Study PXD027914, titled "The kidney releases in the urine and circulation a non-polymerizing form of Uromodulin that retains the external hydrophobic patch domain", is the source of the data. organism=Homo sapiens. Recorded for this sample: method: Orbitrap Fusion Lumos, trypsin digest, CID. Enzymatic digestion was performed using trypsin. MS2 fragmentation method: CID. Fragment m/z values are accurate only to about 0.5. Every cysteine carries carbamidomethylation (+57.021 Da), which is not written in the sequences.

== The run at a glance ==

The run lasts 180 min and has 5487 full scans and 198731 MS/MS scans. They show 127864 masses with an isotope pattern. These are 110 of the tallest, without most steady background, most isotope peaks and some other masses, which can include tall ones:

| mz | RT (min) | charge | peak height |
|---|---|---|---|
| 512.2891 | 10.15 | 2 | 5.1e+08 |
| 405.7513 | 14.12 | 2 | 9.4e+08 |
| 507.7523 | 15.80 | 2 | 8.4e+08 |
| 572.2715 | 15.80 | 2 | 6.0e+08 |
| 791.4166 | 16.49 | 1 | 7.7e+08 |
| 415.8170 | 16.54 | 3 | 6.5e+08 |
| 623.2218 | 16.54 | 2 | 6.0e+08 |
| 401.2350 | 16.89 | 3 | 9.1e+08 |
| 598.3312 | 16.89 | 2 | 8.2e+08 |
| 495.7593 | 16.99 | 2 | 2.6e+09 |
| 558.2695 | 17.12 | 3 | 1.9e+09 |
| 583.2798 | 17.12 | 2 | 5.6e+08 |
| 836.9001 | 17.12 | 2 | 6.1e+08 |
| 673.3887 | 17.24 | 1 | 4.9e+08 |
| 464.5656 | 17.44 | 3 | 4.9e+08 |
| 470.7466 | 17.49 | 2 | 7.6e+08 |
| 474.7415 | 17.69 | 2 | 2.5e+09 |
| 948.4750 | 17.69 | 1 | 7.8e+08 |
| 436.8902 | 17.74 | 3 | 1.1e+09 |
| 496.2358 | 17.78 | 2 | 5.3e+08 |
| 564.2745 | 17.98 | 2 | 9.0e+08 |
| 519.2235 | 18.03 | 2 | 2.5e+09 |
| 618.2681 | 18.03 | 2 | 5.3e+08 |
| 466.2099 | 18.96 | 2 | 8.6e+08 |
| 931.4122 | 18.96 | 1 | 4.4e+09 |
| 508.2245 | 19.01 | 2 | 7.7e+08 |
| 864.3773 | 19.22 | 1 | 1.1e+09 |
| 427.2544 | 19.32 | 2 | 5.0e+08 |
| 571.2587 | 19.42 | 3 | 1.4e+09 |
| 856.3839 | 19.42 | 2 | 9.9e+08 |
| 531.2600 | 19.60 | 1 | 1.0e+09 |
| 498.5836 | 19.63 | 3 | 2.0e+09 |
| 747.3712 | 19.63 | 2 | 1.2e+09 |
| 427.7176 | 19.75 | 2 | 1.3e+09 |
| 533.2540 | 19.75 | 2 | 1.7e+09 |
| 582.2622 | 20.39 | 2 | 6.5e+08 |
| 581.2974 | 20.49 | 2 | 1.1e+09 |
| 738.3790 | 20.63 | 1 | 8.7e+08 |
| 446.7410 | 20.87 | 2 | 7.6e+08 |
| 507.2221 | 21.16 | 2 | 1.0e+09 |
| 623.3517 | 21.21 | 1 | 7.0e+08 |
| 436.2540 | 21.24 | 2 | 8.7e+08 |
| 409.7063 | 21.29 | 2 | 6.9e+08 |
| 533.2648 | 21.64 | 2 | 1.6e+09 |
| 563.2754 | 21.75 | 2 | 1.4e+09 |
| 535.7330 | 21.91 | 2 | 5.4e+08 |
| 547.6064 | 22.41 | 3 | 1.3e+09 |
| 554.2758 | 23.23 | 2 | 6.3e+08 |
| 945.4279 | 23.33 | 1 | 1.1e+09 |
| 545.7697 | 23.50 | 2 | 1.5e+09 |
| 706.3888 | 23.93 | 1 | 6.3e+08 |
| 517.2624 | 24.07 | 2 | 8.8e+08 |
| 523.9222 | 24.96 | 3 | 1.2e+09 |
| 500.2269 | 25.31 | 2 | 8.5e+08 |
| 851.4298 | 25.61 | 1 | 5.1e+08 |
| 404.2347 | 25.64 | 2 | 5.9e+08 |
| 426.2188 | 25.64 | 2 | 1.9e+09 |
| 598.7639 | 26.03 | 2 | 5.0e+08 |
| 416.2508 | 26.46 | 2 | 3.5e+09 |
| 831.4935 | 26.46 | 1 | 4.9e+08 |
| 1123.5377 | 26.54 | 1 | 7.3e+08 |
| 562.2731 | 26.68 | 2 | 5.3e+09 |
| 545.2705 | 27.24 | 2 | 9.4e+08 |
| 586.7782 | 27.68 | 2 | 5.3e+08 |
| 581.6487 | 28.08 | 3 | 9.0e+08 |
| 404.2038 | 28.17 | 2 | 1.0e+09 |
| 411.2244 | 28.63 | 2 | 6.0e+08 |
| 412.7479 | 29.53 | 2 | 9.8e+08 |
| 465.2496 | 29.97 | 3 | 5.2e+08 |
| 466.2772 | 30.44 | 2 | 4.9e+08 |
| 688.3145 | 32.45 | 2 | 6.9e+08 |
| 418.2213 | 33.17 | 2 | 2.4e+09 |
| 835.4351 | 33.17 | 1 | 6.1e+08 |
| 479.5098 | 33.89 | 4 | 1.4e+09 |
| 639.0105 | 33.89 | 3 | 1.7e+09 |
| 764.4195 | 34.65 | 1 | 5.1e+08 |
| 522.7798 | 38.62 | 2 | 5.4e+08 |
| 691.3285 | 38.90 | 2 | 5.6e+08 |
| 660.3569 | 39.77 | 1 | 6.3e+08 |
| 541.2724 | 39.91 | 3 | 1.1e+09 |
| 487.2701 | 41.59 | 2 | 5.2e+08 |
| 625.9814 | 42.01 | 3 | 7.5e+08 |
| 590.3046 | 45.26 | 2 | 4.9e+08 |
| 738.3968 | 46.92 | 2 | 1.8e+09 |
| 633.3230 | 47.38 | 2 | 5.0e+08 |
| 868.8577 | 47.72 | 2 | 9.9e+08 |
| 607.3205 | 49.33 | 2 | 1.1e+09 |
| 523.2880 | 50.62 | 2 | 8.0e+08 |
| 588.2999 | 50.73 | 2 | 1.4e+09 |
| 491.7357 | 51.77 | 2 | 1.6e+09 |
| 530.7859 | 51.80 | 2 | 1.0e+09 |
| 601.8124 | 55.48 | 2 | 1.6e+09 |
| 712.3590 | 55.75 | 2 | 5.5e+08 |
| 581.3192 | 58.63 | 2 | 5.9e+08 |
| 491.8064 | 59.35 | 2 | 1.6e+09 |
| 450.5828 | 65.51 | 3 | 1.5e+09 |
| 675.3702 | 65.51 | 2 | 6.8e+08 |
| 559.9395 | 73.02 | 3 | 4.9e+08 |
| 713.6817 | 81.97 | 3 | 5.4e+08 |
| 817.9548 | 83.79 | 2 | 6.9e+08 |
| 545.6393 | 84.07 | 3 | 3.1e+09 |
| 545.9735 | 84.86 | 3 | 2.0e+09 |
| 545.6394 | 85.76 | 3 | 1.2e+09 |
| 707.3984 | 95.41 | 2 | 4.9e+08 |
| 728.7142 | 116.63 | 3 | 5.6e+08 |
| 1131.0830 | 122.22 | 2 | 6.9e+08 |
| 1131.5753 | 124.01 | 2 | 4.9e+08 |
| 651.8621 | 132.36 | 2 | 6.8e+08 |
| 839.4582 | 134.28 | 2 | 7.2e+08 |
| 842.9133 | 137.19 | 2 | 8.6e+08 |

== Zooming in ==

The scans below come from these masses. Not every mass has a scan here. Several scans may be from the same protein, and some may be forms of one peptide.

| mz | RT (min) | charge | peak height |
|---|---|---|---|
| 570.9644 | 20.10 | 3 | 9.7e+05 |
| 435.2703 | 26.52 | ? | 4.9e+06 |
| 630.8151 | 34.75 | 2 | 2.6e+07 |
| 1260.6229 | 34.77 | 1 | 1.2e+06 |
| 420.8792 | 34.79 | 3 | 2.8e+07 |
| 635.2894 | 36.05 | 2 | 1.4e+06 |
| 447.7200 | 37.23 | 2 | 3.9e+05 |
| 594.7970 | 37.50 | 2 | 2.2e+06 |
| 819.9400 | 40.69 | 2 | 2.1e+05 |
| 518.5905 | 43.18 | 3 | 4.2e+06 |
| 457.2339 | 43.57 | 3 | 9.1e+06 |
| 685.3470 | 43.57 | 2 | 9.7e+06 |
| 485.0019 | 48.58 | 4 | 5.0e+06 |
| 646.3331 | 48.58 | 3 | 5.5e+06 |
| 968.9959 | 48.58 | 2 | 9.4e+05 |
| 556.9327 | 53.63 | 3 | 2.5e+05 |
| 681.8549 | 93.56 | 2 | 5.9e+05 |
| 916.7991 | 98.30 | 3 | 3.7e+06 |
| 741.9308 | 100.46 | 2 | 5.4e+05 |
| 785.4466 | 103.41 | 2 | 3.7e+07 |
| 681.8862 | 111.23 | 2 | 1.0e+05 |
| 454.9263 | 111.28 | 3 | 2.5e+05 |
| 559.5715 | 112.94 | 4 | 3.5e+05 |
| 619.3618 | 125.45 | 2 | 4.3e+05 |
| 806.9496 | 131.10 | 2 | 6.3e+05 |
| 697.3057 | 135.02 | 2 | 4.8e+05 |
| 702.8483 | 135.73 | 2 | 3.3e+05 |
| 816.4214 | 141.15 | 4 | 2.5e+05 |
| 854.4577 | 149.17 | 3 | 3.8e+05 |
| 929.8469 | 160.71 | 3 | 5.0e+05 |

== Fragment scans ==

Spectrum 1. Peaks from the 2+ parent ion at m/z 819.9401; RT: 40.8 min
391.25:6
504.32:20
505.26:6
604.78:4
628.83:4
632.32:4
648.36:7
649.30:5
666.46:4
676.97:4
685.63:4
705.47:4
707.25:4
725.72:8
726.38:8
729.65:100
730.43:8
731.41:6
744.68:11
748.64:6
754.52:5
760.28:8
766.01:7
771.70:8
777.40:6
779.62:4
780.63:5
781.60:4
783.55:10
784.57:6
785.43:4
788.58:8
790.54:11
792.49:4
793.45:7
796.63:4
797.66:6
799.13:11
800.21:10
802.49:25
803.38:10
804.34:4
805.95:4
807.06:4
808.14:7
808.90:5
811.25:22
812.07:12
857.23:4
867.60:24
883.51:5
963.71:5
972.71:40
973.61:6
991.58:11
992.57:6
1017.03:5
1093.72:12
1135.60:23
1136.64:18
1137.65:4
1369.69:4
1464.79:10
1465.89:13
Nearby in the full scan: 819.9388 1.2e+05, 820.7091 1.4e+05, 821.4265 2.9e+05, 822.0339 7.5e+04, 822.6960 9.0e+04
Interpreted peaks:
504.32	y4
991.58	y9
1369.69	y12
648.36	b5
802.49	b7
1135.60	b10
1464.79	b13
811.25	p-H2O^2+
505.26	y4 isotope
803.38	b7 isotope
1136.64	b10 isotope
ID: IRHIQPGAFDTLDR, 0.90
From: Vasorin (VASN, Q6EMK4)

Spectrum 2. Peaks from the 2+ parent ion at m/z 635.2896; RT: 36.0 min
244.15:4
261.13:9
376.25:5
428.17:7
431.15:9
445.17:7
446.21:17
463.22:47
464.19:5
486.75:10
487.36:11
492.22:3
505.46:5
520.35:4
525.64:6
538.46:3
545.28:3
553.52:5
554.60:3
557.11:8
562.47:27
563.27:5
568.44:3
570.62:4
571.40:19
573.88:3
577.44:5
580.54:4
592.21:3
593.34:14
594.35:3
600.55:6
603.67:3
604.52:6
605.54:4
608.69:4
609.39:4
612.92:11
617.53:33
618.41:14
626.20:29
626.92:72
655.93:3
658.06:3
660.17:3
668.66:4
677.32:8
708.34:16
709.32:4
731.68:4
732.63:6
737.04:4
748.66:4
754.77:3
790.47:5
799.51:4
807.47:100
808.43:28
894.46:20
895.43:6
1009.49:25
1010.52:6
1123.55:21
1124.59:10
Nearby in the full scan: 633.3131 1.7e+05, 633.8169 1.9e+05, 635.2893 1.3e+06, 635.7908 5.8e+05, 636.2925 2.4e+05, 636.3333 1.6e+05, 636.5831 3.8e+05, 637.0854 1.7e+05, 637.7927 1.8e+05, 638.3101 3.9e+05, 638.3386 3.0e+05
Interpreted peaks:
261.13	y2
376.25	y3
463.22	y4
677.32	y6
593.34	b5
708.34	b6
807.47	b7
894.46	b8
1009.49	b9
1123.55	b10
244.15	y2-NH3
445.17	y4-H2O
446.21	y4-NH3
545.28	y5-NH3
562.47	b10^2+ or y5
626.20	p-H2O^2+
464.19	y4 isotope
594.35	b5 isotope
709.32	b6 isotope
808.43	b7 isotope
895.43	b8 isotope
1010.52	b9 isotope
1124.59	b10 isotope
ID: NLHDLDVSDNQ, 0.99
From: Vasorin (VASN, Q6EMK4)

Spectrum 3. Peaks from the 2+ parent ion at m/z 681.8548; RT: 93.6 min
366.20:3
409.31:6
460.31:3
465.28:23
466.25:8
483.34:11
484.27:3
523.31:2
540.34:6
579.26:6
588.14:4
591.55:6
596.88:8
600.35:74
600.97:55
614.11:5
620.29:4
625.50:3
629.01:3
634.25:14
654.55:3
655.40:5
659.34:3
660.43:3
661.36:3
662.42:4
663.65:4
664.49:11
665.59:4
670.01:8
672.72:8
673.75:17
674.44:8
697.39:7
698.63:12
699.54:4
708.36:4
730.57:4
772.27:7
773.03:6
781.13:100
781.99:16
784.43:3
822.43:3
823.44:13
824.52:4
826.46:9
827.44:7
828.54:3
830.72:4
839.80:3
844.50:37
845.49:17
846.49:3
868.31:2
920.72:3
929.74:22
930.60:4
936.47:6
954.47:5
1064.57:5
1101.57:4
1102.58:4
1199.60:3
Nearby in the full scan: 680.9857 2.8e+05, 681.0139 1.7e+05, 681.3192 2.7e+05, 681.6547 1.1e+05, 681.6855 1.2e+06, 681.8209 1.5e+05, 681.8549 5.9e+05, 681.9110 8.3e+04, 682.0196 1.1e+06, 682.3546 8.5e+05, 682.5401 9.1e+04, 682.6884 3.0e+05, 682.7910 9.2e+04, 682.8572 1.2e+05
Interpreted peaks:
579.26	y5
708.36	y6
823.44	y7
1064.57	y9
596.88	y10^2+
540.34	b5
655.40	b6
784.43	b7
954.47	b9
1101.57	b10
523.31	b5-NH3
672.72	p-H2O^2+
673.75	p-NH3^2+
ID: GLQQLDEGLFSR, 0.90
From: Vasorin (VASN, Q6EMK4)

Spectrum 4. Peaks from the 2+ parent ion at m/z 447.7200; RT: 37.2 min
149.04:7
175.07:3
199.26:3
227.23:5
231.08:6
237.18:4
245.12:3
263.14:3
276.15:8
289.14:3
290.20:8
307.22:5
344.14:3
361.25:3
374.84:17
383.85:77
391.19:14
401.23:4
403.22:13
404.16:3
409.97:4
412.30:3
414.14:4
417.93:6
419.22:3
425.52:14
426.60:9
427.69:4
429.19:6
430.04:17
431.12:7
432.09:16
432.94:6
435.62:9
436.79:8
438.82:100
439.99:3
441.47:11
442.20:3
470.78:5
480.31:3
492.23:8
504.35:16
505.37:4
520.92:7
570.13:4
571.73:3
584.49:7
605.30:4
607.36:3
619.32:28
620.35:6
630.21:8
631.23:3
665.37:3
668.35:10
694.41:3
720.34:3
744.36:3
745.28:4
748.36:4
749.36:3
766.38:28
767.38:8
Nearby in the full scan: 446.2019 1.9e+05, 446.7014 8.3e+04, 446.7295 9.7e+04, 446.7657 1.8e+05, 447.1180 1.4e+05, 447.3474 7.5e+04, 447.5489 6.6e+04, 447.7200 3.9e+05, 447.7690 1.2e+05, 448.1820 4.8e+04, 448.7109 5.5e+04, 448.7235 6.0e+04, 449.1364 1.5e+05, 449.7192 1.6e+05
Relative to scan 1, this peptide measures about 744.44 Da lighter. The peaks in common include scan 1's y4. Shifted by that mass: scan 1's b10 to 391.19 (b4 here), b13 to 720.34 (b7 here).
Interpreted peaks:
175.07	y1
290.20	y2
403.22	y3
504.35	y4
619.32	y5
766.38	y6
383.85	y6^2+
276.15	b3
391.19	b4
492.23	b5
605.30	b6
720.34	b7
748.36	y6-H2O
374.84	y6-H2O^2+
438.82	p-H2O^2+
404.16	y3 isotope
505.37	y4 isotope
620.35	y5 isotope
767.38	y6 isotope
ID: GAFDTLDR, 0.99
From: Vasorin (VASN, Q6EMK4)

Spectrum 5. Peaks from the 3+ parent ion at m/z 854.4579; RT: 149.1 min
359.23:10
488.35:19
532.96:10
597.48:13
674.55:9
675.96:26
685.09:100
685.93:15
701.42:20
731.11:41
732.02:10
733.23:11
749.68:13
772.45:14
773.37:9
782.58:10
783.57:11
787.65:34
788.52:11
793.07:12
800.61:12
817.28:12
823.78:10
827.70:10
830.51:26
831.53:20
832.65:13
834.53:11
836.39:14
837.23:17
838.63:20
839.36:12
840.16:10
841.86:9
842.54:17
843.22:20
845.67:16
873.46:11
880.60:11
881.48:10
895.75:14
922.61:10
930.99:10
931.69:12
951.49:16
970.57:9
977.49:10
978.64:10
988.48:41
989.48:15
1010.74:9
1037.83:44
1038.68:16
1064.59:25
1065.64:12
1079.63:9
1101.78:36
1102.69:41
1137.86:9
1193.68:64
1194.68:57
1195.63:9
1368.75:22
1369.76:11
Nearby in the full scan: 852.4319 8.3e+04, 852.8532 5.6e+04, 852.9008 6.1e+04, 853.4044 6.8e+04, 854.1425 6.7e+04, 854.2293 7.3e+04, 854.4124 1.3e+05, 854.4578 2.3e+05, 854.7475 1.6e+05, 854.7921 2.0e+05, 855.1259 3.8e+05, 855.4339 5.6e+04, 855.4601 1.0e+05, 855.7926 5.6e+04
Interpreted peaks:
359.23	y3
488.35	y4
701.42	y6
772.45	y7
873.46	y8
988.48	y9
1368.75	y13
685.09	y13^2+
880.60	b8
951.49	b9
1064.59	b10
532.96	b10^2+
1193.68	b11
597.48	b11^2+
674.55	b13^2+
731.11	b14^2+
787.65	b15^2+
895.75	b17^2+
930.99	b18^2+
1037.83	b20^2+
1137.86	b22^2+
749.68	y14^2+ or y21^3+
1101.78	y10 or b21^2+
989.48	y9 isotope
1065.64	b10 isotope
1194.68	b11 isotope
1369.76	y13 isotope
ID: DLSHNSLLALEPGILDTANVEALR, 0.99
From: Vasorin (VASN, Q6EMK4)

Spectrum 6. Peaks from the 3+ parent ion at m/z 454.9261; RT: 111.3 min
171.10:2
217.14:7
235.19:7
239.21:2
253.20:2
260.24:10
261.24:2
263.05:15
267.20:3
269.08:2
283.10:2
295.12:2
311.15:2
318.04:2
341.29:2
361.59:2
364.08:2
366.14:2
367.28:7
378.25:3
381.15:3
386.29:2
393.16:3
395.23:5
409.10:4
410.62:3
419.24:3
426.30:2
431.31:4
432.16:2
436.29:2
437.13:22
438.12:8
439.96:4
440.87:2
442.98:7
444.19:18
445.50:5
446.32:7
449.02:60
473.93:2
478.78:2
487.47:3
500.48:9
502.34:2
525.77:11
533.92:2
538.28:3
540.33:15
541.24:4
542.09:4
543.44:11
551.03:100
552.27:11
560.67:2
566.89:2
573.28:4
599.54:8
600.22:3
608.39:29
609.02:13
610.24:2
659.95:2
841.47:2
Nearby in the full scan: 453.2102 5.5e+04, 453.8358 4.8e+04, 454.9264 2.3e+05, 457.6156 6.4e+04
Interpreted peaks:
260.24	y2
444.19	y7^2+
500.48	y8^2+
551.03	y9^2+
608.39	y10^2+
263.05	b2
364.08	b3
431.31	b7^2+
609.02	b10^2+
543.44	b9-H2O^2+
235.19	a2
449.02	p-H2O^3+
ID: FDTLDRLLELK, 0.99
From: Vasorin (VASN, Q6EMK4)

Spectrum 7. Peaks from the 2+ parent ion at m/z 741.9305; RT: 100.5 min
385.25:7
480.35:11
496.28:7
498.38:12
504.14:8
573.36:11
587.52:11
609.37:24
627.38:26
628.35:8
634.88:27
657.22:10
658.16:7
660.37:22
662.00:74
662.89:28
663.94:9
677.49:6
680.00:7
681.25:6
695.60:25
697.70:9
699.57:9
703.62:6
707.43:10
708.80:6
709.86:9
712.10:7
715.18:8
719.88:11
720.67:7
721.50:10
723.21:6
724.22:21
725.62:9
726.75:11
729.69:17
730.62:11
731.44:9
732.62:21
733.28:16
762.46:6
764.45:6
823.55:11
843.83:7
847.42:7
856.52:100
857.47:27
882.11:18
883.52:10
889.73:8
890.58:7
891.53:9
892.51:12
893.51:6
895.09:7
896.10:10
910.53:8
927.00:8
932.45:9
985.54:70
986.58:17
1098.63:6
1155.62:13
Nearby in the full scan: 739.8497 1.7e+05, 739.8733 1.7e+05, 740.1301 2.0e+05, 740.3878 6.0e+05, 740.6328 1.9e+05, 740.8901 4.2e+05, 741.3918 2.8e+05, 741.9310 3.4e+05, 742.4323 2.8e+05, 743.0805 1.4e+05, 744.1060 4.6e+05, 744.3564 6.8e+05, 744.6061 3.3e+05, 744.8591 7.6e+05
Interpreted peaks:
573.36	y5
660.37	y6
856.52	y8
985.54	y9
1098.63	y10
1155.62	y11
634.88	y12^2+
385.25	b4
498.38	b5
627.38	b6
823.55	b8
910.53	b9
480.35	b5-H2O
609.37	b6-H2O
892.51	b9-H2O
628.35	b6 isotope
857.47	y8 isotope
986.58	y9 isotope
ID: LTLGIEPVSPTSLR, 0.99
From: Vasorin (VASN, Q6EMK4)

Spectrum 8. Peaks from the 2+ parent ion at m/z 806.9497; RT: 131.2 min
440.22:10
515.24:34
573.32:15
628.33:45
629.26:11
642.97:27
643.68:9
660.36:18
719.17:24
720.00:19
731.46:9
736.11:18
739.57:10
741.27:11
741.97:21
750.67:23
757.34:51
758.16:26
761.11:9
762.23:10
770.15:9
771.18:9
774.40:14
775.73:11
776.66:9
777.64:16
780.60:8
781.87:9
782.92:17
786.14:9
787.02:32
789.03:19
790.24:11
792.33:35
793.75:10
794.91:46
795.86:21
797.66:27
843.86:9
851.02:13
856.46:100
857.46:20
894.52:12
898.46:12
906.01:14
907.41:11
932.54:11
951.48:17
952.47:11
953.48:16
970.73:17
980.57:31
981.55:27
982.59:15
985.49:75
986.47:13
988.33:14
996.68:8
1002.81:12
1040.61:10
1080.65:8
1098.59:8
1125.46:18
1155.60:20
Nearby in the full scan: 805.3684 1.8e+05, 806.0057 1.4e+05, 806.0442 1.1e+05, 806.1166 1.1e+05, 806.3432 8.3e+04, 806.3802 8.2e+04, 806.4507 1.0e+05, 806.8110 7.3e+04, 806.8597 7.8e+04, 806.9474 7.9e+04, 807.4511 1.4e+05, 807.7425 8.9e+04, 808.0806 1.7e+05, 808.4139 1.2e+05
Compared with scan 7, the neutral mass is about 130.04 Da heavier. Shared peaks include scan 7's y5, y6, y8, y9, y10 and y11. Moved by the same mass: scan 7's b4 to 515.24 (b5 here), b5 to 628.33 (b6 here), b6 to 757.34 (b7 here), b8 to 953.48 (b9 here), b9 to 1040.61 (b10 here).
Interpreted peaks:
573.32	y5
660.36	y6
856.46	y8
985.49	y9
1098.59	y10
1155.60	y11
741.97	y14^2+
515.24	b5
628.33	b6
757.34	b7
953.48	b9
1040.61	b10
440.22	b4-H2O
629.26	b6 isotope
758.16	b7 isotope
857.46	y8 isotope
986.47	y9 isotope
ID: (+43.01)-SLTLGIEPVSPTSLR, 0.90
From: Vasorin (VASN, Q6EMK4)

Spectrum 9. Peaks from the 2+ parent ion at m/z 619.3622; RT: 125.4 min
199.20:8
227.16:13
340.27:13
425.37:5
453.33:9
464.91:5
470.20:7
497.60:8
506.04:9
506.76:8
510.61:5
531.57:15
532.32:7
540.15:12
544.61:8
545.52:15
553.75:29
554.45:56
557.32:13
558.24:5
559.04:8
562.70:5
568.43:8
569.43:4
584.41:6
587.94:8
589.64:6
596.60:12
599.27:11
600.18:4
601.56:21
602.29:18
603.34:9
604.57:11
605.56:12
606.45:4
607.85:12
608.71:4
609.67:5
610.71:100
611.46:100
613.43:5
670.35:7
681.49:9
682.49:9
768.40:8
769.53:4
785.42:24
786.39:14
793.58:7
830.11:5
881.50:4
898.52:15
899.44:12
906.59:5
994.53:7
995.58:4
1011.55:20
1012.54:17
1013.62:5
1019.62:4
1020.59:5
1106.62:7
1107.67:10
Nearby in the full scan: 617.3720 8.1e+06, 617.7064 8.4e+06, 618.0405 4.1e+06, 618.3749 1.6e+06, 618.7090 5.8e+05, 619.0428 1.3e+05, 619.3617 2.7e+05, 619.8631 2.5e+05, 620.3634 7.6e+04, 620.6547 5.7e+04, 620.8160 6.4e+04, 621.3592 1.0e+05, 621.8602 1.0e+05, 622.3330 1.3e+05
Interpreted peaks:
470.20	y4
557.32	y5
670.35	y6
785.42	y7
898.52	y8
1011.55	y9
227.16	b2
340.27	b3
453.33	b4
568.43	b5
681.49	b6
1019.62	b9
881.50	y8-NH3
994.53	y9-NH3
1107.67	y10-NH3
199.20	a2
425.37	a4
610.71	p-H2O^2+
558.24	y5 isotope
786.39	y7 isotope
995.58	y9-NH3 isotope
ID: LLLLDLSHNSL, 0.99
From: Vasorin (VASN, Q6EMK4)

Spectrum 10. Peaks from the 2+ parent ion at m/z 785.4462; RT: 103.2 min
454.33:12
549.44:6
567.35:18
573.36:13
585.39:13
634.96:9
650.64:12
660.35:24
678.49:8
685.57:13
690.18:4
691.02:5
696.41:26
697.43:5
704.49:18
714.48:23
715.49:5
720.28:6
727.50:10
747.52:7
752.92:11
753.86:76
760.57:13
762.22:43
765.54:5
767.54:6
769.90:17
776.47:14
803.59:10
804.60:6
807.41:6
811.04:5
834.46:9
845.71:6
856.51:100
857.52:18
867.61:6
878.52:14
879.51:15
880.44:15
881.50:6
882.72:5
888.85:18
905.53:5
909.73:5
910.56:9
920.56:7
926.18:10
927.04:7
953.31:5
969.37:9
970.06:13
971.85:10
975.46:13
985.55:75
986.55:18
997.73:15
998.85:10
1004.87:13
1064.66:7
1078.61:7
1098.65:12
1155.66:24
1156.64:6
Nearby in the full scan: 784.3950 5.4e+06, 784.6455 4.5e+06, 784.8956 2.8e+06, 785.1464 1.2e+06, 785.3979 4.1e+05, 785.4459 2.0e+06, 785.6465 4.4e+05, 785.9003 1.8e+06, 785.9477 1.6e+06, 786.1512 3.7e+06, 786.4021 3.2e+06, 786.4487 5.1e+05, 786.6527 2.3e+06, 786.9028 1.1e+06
Compared with scan 8, the neutral mass is about 43.01 Da lighter. Shared peaks include that scan's y5, y6, y8, y9, y10 and y11. Shifted by that mass: scan 8's b6 to 585.39, b7 to 714.48, b9 to 910.56.
Interpreted peaks:
573.36	y5
660.35	y6
856.51	y8
985.55	y9
1098.65	y10
1155.66	y11
634.96	y12^2+
685.57	y13^2+
585.39	b6
714.48	b7
910.56	b9
454.33	b5-H2O
567.35	b6-H2O
696.41	b7-H2O
776.47	p-H2O^2+
715.49	b7 isotope
857.52	y8 isotope
986.55	y9 isotope
1156.64	y11 isotope
ID: SLTLGIEPVSPTSLR, 0.99
From: Vasorin (VASN, Q6EMK4)

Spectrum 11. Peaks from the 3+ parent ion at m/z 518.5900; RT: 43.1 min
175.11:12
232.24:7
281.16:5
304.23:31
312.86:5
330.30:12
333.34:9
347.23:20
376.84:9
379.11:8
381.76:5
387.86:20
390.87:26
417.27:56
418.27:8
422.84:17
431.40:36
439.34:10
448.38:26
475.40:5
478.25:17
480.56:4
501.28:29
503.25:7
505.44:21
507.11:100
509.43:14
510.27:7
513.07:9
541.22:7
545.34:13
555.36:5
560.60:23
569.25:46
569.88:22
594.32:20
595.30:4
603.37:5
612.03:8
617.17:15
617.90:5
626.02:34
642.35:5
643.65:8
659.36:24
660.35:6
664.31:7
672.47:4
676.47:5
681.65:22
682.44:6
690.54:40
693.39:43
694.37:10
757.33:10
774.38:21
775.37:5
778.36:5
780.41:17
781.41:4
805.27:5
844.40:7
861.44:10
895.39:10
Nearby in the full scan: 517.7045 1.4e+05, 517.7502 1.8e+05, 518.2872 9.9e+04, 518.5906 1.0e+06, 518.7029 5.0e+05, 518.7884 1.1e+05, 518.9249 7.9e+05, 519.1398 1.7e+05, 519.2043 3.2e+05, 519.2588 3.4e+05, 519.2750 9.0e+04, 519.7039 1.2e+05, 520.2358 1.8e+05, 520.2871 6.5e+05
Interpreted peaks:
175.11	y1
304.23	y2
417.27	y3
545.34	y4
659.36	y5
330.30	y5^2+
774.38	y6
387.86	y6^2+
861.44	y7
431.40	y7^2+
594.32	b5
693.39	b6
347.23	b6^2+
780.41	b7
390.87	b7^2+
895.39	b8
448.38	b8^2+
505.44	b9^2+
569.25	b10^2+
626.02	b11^2+
690.54	b12^2+
642.35	y5-NH3
757.33	y6-NH3
844.40	y7-NH3
381.76	b7-H2O^2+
439.34	b8-H2O^2+
418.27	y3 isotope
595.30	b5 isotope
660.35	y5 isotope
694.37	b6 isotope
775.37	y6 isotope
781.41	b7 isotope
ID: LHDLDVSDNQLER, 0.99
From: Vasorin (VASN, Q6EMK4)

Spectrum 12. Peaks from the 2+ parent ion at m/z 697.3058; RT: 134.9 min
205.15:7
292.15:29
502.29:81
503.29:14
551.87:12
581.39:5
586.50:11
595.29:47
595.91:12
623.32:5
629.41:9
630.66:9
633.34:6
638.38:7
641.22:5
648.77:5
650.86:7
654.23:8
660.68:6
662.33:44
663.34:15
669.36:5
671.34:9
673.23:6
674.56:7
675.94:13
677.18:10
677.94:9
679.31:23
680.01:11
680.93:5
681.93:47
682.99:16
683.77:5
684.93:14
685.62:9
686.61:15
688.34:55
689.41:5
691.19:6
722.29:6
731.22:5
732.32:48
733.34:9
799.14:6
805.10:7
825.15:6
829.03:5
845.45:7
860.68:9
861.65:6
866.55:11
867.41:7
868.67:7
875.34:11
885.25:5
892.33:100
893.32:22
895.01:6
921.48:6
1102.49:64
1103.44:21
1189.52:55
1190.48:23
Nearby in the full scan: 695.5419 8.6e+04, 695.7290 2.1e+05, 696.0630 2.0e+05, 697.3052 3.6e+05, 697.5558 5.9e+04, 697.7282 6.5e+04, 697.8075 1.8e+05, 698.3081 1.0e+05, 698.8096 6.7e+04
Interpreted peaks:
205.15	y1
292.15	y2
502.29	y4
662.33	y5
921.48	y7
633.34	b5
732.32	b6
892.33	b7
1102.49	b9
1189.52	b10
875.34	b7-NH3
688.34	p-H2O^2+
503.29	y4 isotope
663.34	y5 isotope
733.34	b6 isotope
893.32	b7 isotope
1103.44	b9 isotope
1190.48	b10 isotope
ID: NPFNCVCPLSW, 0.99
From: Vasorin (VASN, Q6EMK4)

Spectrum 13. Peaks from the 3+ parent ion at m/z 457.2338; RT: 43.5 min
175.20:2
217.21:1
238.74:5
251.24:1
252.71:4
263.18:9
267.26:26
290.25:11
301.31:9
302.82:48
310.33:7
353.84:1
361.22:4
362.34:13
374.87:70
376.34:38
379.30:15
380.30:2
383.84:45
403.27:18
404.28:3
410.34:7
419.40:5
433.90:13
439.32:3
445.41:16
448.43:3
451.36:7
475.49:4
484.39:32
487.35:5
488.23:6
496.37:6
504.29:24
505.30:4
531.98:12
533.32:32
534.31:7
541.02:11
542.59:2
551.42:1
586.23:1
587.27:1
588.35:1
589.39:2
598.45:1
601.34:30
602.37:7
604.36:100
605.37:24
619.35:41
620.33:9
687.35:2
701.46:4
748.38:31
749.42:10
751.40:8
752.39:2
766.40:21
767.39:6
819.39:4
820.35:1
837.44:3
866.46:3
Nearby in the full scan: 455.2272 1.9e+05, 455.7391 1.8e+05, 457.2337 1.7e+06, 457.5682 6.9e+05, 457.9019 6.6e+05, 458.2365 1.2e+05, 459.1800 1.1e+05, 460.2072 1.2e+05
Relative to scan 1, this peptide measures about 269.19 Da lighter. Recurring here: that scan's y4. Moved by the same mass: that scan's b5 to 379.30 (b3 here), b7 to 533.32 (b5 here), b10 to 866.46 (b8 here).
Interpreted peaks:
175.20	y1
290.25	y2
403.27	y3
504.29	y4
252.71	y4^2+
619.35	y5
310.33	y5^2+
766.40	y6
383.84	y6^2+
837.44	y7
419.40	y7^2+
496.37	y9^2+
379.30	b3
238.74	b4^2+
533.32	b5
267.26	b5^2+
604.36	b6
302.82	b6^2+
751.40	b7
376.34	b7^2+
866.46	b8
433.90	b8^2+
484.39	b9^2+
541.02	b10^2+
601.34	y5-H2O
374.87	y6-H2O^2+
819.39	y7-H2O
410.34	y7-H2O^2+
361.22	b3-H2O
531.98	b10-H2O^2+
380.30	b3 isotope
404.28	y3 isotope
534.31	b5 isotope
605.37	b6 isotope
620.33	y5 isotope
752.39	b7 isotope
767.39	y6 isotope
820.35	y7-H2O isotope
ID: HIQPGAFDTLDR, 0.99
From: Vasorin (VASN, Q6EMK4)

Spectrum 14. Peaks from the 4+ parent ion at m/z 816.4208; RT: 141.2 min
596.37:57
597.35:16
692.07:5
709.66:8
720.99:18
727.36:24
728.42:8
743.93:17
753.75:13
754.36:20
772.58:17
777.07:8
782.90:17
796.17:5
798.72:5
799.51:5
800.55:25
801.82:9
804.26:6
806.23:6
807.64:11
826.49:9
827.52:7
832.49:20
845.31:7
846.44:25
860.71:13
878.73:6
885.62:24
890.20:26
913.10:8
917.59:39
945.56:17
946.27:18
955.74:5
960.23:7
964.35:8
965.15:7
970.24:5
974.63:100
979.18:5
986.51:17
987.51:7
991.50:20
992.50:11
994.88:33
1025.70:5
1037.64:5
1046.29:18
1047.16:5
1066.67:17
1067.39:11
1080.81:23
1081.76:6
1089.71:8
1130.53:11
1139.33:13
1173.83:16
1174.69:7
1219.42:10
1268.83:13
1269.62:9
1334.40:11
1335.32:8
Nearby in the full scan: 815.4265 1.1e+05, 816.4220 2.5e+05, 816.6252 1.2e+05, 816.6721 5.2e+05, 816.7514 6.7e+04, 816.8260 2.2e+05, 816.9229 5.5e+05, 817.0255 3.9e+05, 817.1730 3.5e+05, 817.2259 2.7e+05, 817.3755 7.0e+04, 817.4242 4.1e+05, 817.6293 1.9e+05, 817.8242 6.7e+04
Interpreted peaks:
596.37	y6
727.36	y7
826.49	y8
986.51	y9
754.36	y14^2+
860.71	y16^2+
845.31	b8
772.58	b14^2+
878.73	b16^2+
1046.29	b19^2+
1089.71	b20^2+
1139.33	b21^2+
1219.42	b22^2+
1268.83	b23^2+
1334.40	b24^2+
994.88	y18^2+ or y27^3+
597.35	y6 isotope
728.42	y7 isotope
987.51	y9 isotope
ID: LPASLAEYTVTQLRPN(+0.98)ATYSVCVMPLGPGR, 0.75; or LPASLAEYTVTQ(+0.98)LRPNATYSVCVMPLGPGR, 0.05; or something unlisted, 0.20
These differ only in where the modification sits.
From: Vasorin (VASN, Q6EMK4)

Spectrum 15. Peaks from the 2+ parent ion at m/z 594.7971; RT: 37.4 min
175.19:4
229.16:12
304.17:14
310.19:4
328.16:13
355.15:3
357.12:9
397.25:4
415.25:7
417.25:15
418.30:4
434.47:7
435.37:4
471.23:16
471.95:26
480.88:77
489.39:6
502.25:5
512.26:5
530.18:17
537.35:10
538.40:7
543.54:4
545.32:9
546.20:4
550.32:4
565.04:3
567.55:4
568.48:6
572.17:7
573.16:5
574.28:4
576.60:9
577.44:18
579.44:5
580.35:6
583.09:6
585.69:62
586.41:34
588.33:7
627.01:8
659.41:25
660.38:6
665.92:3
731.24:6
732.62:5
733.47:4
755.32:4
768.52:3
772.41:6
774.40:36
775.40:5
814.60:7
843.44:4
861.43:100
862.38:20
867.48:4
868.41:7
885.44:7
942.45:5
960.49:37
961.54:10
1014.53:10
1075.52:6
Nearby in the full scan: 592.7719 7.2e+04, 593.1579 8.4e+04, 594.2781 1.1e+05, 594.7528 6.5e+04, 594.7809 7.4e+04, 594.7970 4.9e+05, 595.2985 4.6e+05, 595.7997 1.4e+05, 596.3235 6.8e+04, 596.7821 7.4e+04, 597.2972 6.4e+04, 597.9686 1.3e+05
Compared with scan 11, this peptide measures about 365.17 Da lighter. Recurring here: that scan's y1, y2, y3, y4, y5, y6 and y7. Moved by the same mass: that scan's b5 to 229.16 (b2 here), b6 to 328.16 (b3 here), b7 to 415.25 (b4 here), b8 to 530.18 (b5 here).
Interpreted peaks:
175.19	y1
304.17	y2
417.25	y3
545.32	y4
659.41	y5
774.40	y6
861.43	y7
960.49	y8
480.88	y8^2+
1075.52	y9
229.16	b2
328.16	b3
415.25	b4
530.18	b5
772.41	b7
885.44	b8
1014.53	b9
843.44	y7-H2O
942.45	y8-H2O
471.95	y8-H2O^2+
310.19	b3-H2O
397.25	b4-H2O
512.26	b5-H2O
755.32	b7-NH3
867.48	b8-H2O
868.41	b8-NH3
502.25	a5
585.69	p-H2O^2+
418.30	y3 isotope
546.20	y4 isotope
660.38	y5 isotope
775.40	y6 isotope
862.38	y7 isotope
961.54	y8 isotope
ID: LDVSDNQLER, 0.99
From: Vasorin (VASN, Q6EMK4)

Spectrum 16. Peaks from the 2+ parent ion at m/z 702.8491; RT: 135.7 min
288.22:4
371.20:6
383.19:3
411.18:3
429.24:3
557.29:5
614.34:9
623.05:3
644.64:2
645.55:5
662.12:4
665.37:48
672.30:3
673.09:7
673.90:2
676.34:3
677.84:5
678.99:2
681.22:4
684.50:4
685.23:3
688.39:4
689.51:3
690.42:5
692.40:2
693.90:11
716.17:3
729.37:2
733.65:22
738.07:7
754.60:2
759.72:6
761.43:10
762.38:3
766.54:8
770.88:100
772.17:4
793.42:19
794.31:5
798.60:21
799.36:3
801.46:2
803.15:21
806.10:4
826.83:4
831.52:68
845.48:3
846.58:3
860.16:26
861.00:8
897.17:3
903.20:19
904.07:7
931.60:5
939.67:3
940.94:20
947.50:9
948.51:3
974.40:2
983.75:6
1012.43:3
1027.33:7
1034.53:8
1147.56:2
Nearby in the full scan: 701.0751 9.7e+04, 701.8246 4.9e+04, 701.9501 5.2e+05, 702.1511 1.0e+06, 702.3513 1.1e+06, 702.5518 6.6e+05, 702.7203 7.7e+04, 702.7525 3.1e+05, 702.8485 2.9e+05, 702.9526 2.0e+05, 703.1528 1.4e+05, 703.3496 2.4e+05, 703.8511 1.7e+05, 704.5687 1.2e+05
Interpreted peaks:
557.29	y4
614.34	y5
761.43	y6
947.50	y7
1034.53	y8
1147.56	y9
371.20	b3
693.90	p-H2O^2+
762.38	y6 isotope
948.51	y7 isotope
ID: CPLSWFGPWVR, 0.80; or something unlisted, 0.20
From: Vasorin (VASN, Q6EMK4), if the peptide is right

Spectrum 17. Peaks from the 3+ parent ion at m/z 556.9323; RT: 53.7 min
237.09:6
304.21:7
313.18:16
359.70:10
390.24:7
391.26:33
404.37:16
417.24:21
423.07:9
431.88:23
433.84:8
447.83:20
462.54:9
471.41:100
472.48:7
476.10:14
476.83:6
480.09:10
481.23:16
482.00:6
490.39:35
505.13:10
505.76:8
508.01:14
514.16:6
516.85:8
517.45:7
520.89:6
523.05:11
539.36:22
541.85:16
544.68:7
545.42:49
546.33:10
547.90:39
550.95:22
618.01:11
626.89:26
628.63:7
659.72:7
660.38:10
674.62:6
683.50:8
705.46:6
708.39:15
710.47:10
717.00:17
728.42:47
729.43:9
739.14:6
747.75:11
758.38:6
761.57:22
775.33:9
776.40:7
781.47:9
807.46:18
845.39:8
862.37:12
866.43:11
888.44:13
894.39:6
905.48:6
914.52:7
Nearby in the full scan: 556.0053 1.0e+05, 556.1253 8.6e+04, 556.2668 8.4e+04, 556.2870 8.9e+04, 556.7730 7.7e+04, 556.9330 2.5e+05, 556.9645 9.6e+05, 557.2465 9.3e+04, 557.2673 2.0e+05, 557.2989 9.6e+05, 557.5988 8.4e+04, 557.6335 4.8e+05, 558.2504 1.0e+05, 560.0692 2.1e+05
Against scan 11, the neutral mass is about 115.03 Da heavier. Recurring here: that scan's y2, y3, y4 and y7^2+. Shifted by that mass, divided by the ion's charge: that scan's b6^2+ to 404.37 (b7^2+ here), b10^2+ to 626.89 (b11^2+ here), b11^2+ to 683.50 (b12^2+ here), b12^2+ to 747.75 (b13^2+ here).
Interpreted peaks:
304.21	y2
417.24	y3
545.42	y4
660.38	y5
775.33	y6
862.37	y7
431.88	y7^2+
480.09	b4
708.39	b6
807.46	b7
404.37	b7^2+
894.39	b8
447.83	b8^2+
626.89	b11^2+
683.50	b12^2+
747.75	b13^2+
758.38	y6-NH3
618.01	b11-H2O^2+
481.23	y8^2+ or y12^3+
546.33	y4 isotope
ID: NLHDLDVSDN(+0.98)QLER, 0.65; or NLHDLDVSDNQ(+0.98)LER, 0.30
These differ only in where the modification sits.
From: Vasorin (VASN, Q6EMK4)

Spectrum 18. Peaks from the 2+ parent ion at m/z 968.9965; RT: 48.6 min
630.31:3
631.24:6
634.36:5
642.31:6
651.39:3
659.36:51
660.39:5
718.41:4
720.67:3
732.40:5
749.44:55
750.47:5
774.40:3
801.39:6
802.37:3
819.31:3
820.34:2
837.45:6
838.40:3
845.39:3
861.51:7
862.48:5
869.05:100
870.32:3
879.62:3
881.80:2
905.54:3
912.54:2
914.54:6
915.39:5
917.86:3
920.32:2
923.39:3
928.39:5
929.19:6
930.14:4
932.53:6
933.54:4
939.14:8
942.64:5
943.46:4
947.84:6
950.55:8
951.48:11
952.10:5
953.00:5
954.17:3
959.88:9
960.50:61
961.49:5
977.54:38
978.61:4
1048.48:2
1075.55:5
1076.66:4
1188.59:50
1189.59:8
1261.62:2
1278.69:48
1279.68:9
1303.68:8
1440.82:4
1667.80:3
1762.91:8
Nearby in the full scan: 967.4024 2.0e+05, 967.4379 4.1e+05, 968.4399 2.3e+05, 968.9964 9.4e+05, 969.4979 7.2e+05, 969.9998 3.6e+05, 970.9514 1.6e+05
Against scan 11, this peptide measures about 383.23 Da heavier. Recurring here: scan 11's y5, y6 and y7. Moved by the same mass: scan 11's b5 to 977.54 (b8 here), b6 to 1076.66 (b9 here), b8 to 1278.69 (b11 here).
Interpreted peaks:
659.36	y5
774.40	y6
861.51	y7
960.50	y8
1075.55	y9
1188.59	y10
1303.68	y11
1440.82	y12
1667.80	y14
912.54	y15^2+
634.36	b5
749.44	b6
862.48	b7
977.54	b8
1076.66	b9
1278.69	b11
1762.91	b15
642.31	y5-NH3
732.40	b6-NH3
1261.62	b11-NH3
959.88	p-H2O^2+
660.39	y5 isotope
750.47	b6 isotope
961.49	y8 isotope
978.61	b8 isotope
1189.59	y10 isotope
1279.68	b11 isotope
ID: LRNLHDLDVSDNQLER, 0.99
From: Vasorin (VASN, Q6EMK4)

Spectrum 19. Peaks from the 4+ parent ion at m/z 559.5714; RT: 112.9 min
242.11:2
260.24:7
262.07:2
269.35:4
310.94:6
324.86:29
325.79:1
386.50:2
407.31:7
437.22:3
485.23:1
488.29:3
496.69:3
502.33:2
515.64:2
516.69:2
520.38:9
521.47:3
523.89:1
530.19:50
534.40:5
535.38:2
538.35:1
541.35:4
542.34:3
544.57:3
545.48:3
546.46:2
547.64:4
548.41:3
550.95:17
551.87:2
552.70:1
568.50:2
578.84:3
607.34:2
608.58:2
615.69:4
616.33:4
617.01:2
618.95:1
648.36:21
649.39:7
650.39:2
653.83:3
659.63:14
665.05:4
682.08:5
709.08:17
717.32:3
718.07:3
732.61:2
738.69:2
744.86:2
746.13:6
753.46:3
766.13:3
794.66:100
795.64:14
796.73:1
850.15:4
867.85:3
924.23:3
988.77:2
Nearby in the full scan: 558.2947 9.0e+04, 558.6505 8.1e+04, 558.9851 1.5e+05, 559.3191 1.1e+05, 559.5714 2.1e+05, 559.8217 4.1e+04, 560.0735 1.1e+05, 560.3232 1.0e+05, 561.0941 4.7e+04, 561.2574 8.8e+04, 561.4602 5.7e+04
Interpreted peaks:
260.24	y2
550.95	y9^2+
682.08	y11^2+
746.13	y13^2+
794.66	y14^2+
530.19	y14^3+
407.31	b3
520.38	b4
648.36	b5
324.86	b5^2+
568.50	b10^2+
924.23	b16^2+
659.63	b17^3+
521.47	b4 isotope
649.39	b5 isotope
ID: IRHIQPGAFDTLDRLLELK, 0.99
From: Vasorin (VASN, Q6EMK4)

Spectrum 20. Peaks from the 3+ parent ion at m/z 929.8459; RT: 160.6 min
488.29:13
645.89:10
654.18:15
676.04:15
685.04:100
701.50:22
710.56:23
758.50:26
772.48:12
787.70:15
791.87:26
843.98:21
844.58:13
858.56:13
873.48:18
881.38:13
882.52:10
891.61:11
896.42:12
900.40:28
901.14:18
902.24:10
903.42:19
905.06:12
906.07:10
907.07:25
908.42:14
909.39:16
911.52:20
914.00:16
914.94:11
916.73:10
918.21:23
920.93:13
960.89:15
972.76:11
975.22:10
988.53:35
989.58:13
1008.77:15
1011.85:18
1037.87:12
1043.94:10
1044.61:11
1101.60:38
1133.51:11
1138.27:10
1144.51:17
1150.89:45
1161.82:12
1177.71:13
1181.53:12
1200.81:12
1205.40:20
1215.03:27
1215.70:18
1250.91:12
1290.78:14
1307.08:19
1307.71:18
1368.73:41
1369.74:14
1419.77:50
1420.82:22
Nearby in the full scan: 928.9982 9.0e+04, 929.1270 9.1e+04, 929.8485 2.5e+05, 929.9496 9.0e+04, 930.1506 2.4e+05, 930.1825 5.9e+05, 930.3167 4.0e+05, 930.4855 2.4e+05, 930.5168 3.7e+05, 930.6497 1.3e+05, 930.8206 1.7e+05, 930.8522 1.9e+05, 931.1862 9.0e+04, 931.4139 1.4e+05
Relative to scan 5, this peptide measures about 226.16 Da heavier. Recurring here: scan 5's y4, y7, y8, y9, y13 and y13^2+. Shifted by that mass, divided by the ion's charge: that scan's b9 to 1177.71 (b11 here), b10 to 1290.78 (b12 here), b10^2+ to 645.89 (b12^2+ here), b11 to 1419.77 (b13 here), b11^2+ to 710.56 (b13^2+ here).
Interpreted peaks:
488.29	y4
772.48	y7
873.48	y8
988.53	y9
1101.60	y10
1368.73	y13
685.04	y13^2+
1177.71	b11
1290.78	b12
645.89	b12^2+
1419.77	b13
710.56	b13^2+
787.70	b15^2+
843.98	b16^2+
1008.77	b19^2+
1150.89	b22^2+
1250.91	b24^2+
1307.71	b25^2+
701.50	y6 or b13-H2O^2+
989.58	y9 isotope
1369.74	y13 isotope
1420.82	b13 isotope
ID: LLDLSHNSLLALEPGILDTANVEALR, 0.99
From: Vasorin (VASN, Q6EMK4)

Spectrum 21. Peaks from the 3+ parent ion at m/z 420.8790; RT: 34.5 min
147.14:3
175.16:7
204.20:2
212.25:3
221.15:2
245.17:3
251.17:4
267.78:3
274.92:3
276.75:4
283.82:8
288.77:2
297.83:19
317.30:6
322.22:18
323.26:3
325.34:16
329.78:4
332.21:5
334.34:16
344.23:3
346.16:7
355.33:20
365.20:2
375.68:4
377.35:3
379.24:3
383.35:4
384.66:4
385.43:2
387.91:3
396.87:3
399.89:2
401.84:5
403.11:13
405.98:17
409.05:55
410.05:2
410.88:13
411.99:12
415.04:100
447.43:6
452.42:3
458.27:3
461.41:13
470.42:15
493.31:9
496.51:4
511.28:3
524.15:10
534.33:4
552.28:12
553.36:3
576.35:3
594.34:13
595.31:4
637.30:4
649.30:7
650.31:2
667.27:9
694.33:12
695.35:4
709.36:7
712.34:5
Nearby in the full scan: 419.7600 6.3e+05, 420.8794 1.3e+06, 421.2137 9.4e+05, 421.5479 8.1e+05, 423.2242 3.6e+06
Interpreted peaks:
175.16	y1
322.22	y2
552.28	y4
667.27	y5
334.34	y5^2+
384.66	y6^2+
251.17	b2
493.31	b4
594.34	b5
297.83	b5^2+
709.36	b6
355.33	b6^2+
470.42	b8^2+
325.34	y5-H2O^2+
576.35	b5-H2O
410.88	b7-H2O^2+
461.41	b8-H2O^2+
415.04	p-H2O^3+
553.36	y4 isotope
595.31	b5 isotope
ID: LHEITN(+0.98)ETFR, 0.99
From: Vasorin (VASN, Q6EMK4)

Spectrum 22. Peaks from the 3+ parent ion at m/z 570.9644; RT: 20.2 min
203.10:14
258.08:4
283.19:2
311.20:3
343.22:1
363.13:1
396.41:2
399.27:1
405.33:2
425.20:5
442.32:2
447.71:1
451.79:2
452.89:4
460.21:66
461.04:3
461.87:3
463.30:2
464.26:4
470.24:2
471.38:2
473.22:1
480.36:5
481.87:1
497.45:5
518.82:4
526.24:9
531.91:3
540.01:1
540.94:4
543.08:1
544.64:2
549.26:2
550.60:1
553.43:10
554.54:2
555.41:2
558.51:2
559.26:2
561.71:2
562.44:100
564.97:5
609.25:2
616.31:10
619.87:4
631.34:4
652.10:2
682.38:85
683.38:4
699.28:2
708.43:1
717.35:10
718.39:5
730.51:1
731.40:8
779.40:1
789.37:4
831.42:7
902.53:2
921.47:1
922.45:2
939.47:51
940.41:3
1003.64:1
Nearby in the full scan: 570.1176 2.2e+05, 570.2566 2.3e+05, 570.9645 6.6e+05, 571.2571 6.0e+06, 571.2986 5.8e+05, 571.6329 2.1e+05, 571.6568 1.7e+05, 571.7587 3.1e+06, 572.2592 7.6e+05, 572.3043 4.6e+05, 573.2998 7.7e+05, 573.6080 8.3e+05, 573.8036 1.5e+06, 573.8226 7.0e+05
Interpreted peaks:
203.10	y3^2+
631.34	y5
789.37	y7
497.45	b9^2+
540.94	b10^2+
396.41	b7-H2O^2+
452.89	b8-H2O^2+
ID: VRESHVTLASPEETR, 0.90
From: Vasorin (VASN, Q6EMK4)

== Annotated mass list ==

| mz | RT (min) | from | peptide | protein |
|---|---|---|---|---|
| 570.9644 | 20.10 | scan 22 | VRESHVTLASPEETR | VASN |
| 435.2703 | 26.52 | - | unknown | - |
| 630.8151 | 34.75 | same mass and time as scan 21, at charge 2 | LHEITN(+0.98)ETFR | VASN |
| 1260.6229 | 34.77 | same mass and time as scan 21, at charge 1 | LHEITN(+0.98)ETFR | VASN |
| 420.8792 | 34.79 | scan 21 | LHEITN(+0.98)ETFR | VASN |
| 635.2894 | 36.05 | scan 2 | NLHDLDVSDNQ | VASN |
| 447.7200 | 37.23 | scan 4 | GAFDTLDR | VASN |
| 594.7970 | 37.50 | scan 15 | LDVSDNQLER | VASN |
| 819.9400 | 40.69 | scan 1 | IRHIQPGAFDTLDR | VASN |
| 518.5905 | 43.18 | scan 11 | LHDLDVSDNQLER | VASN |
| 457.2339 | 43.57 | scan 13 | HIQPGAFDTLDR | VASN |
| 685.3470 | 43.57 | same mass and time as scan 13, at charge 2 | HIQPGAFDTLDR | VASN |
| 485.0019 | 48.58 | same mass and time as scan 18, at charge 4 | LRNLHDLDVSDNQLER | VASN |
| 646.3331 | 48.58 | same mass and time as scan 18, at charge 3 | LRNLHDLDVSDNQLER | VASN |
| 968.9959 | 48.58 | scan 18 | LRNLHDLDVSDNQLER | VASN |
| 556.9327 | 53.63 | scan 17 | NLHDLDVSDN(+0.98)QLER (site uncertain) | VASN |
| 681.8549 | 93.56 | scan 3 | GLQQLDEGLFSR | VASN |
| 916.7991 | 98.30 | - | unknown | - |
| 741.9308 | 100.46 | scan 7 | LTLGIEPVSPTSLR | VASN |
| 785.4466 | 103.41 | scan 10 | SLTLGIEPVSPTSLR | VASN |
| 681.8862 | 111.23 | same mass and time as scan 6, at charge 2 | FDTLDRLLELK | VASN |
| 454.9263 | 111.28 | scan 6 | FDTLDRLLELK | VASN |
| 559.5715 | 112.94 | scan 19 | IRHIQPGAFDTLDRLLELK | VASN |
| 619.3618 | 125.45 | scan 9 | LLLLDLSHNSL | VASN |
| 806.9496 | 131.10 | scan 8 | (+43.01)-SLTLGIEPVSPTSLR | VASN |
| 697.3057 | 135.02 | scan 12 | NPFNCVCPLSW | VASN |
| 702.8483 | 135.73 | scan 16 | CPLSWFGPWVR (uncertain) | VASN, if the peptide is right |
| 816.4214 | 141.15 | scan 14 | LPASLAEYTVTQLRPN(+0.98)ATYSVCVMPLGPGR (site uncertain) | VASN |
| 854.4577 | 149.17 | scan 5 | DLSHNSLLALEPGILDTANVEALR | VASN |
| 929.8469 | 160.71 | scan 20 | LLDLSHNSLLALEPGILDTANVEALR | VASN |

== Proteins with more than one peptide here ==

- Scans 1, 2, 3, 4, 5, 6, 7, 8, 9, 10, 11, 12, 13, 14, 15, 17, 18, 19, 20, 21 and 22: 20 peptides of Vasorin (VASN, Q6EMK4). These scans cover residues 112-121, 136-154, 171-198, 203-230, 298-308, 313-327, 463-477 and 513-542 of its 673 residues. Scan 16 may belong here too.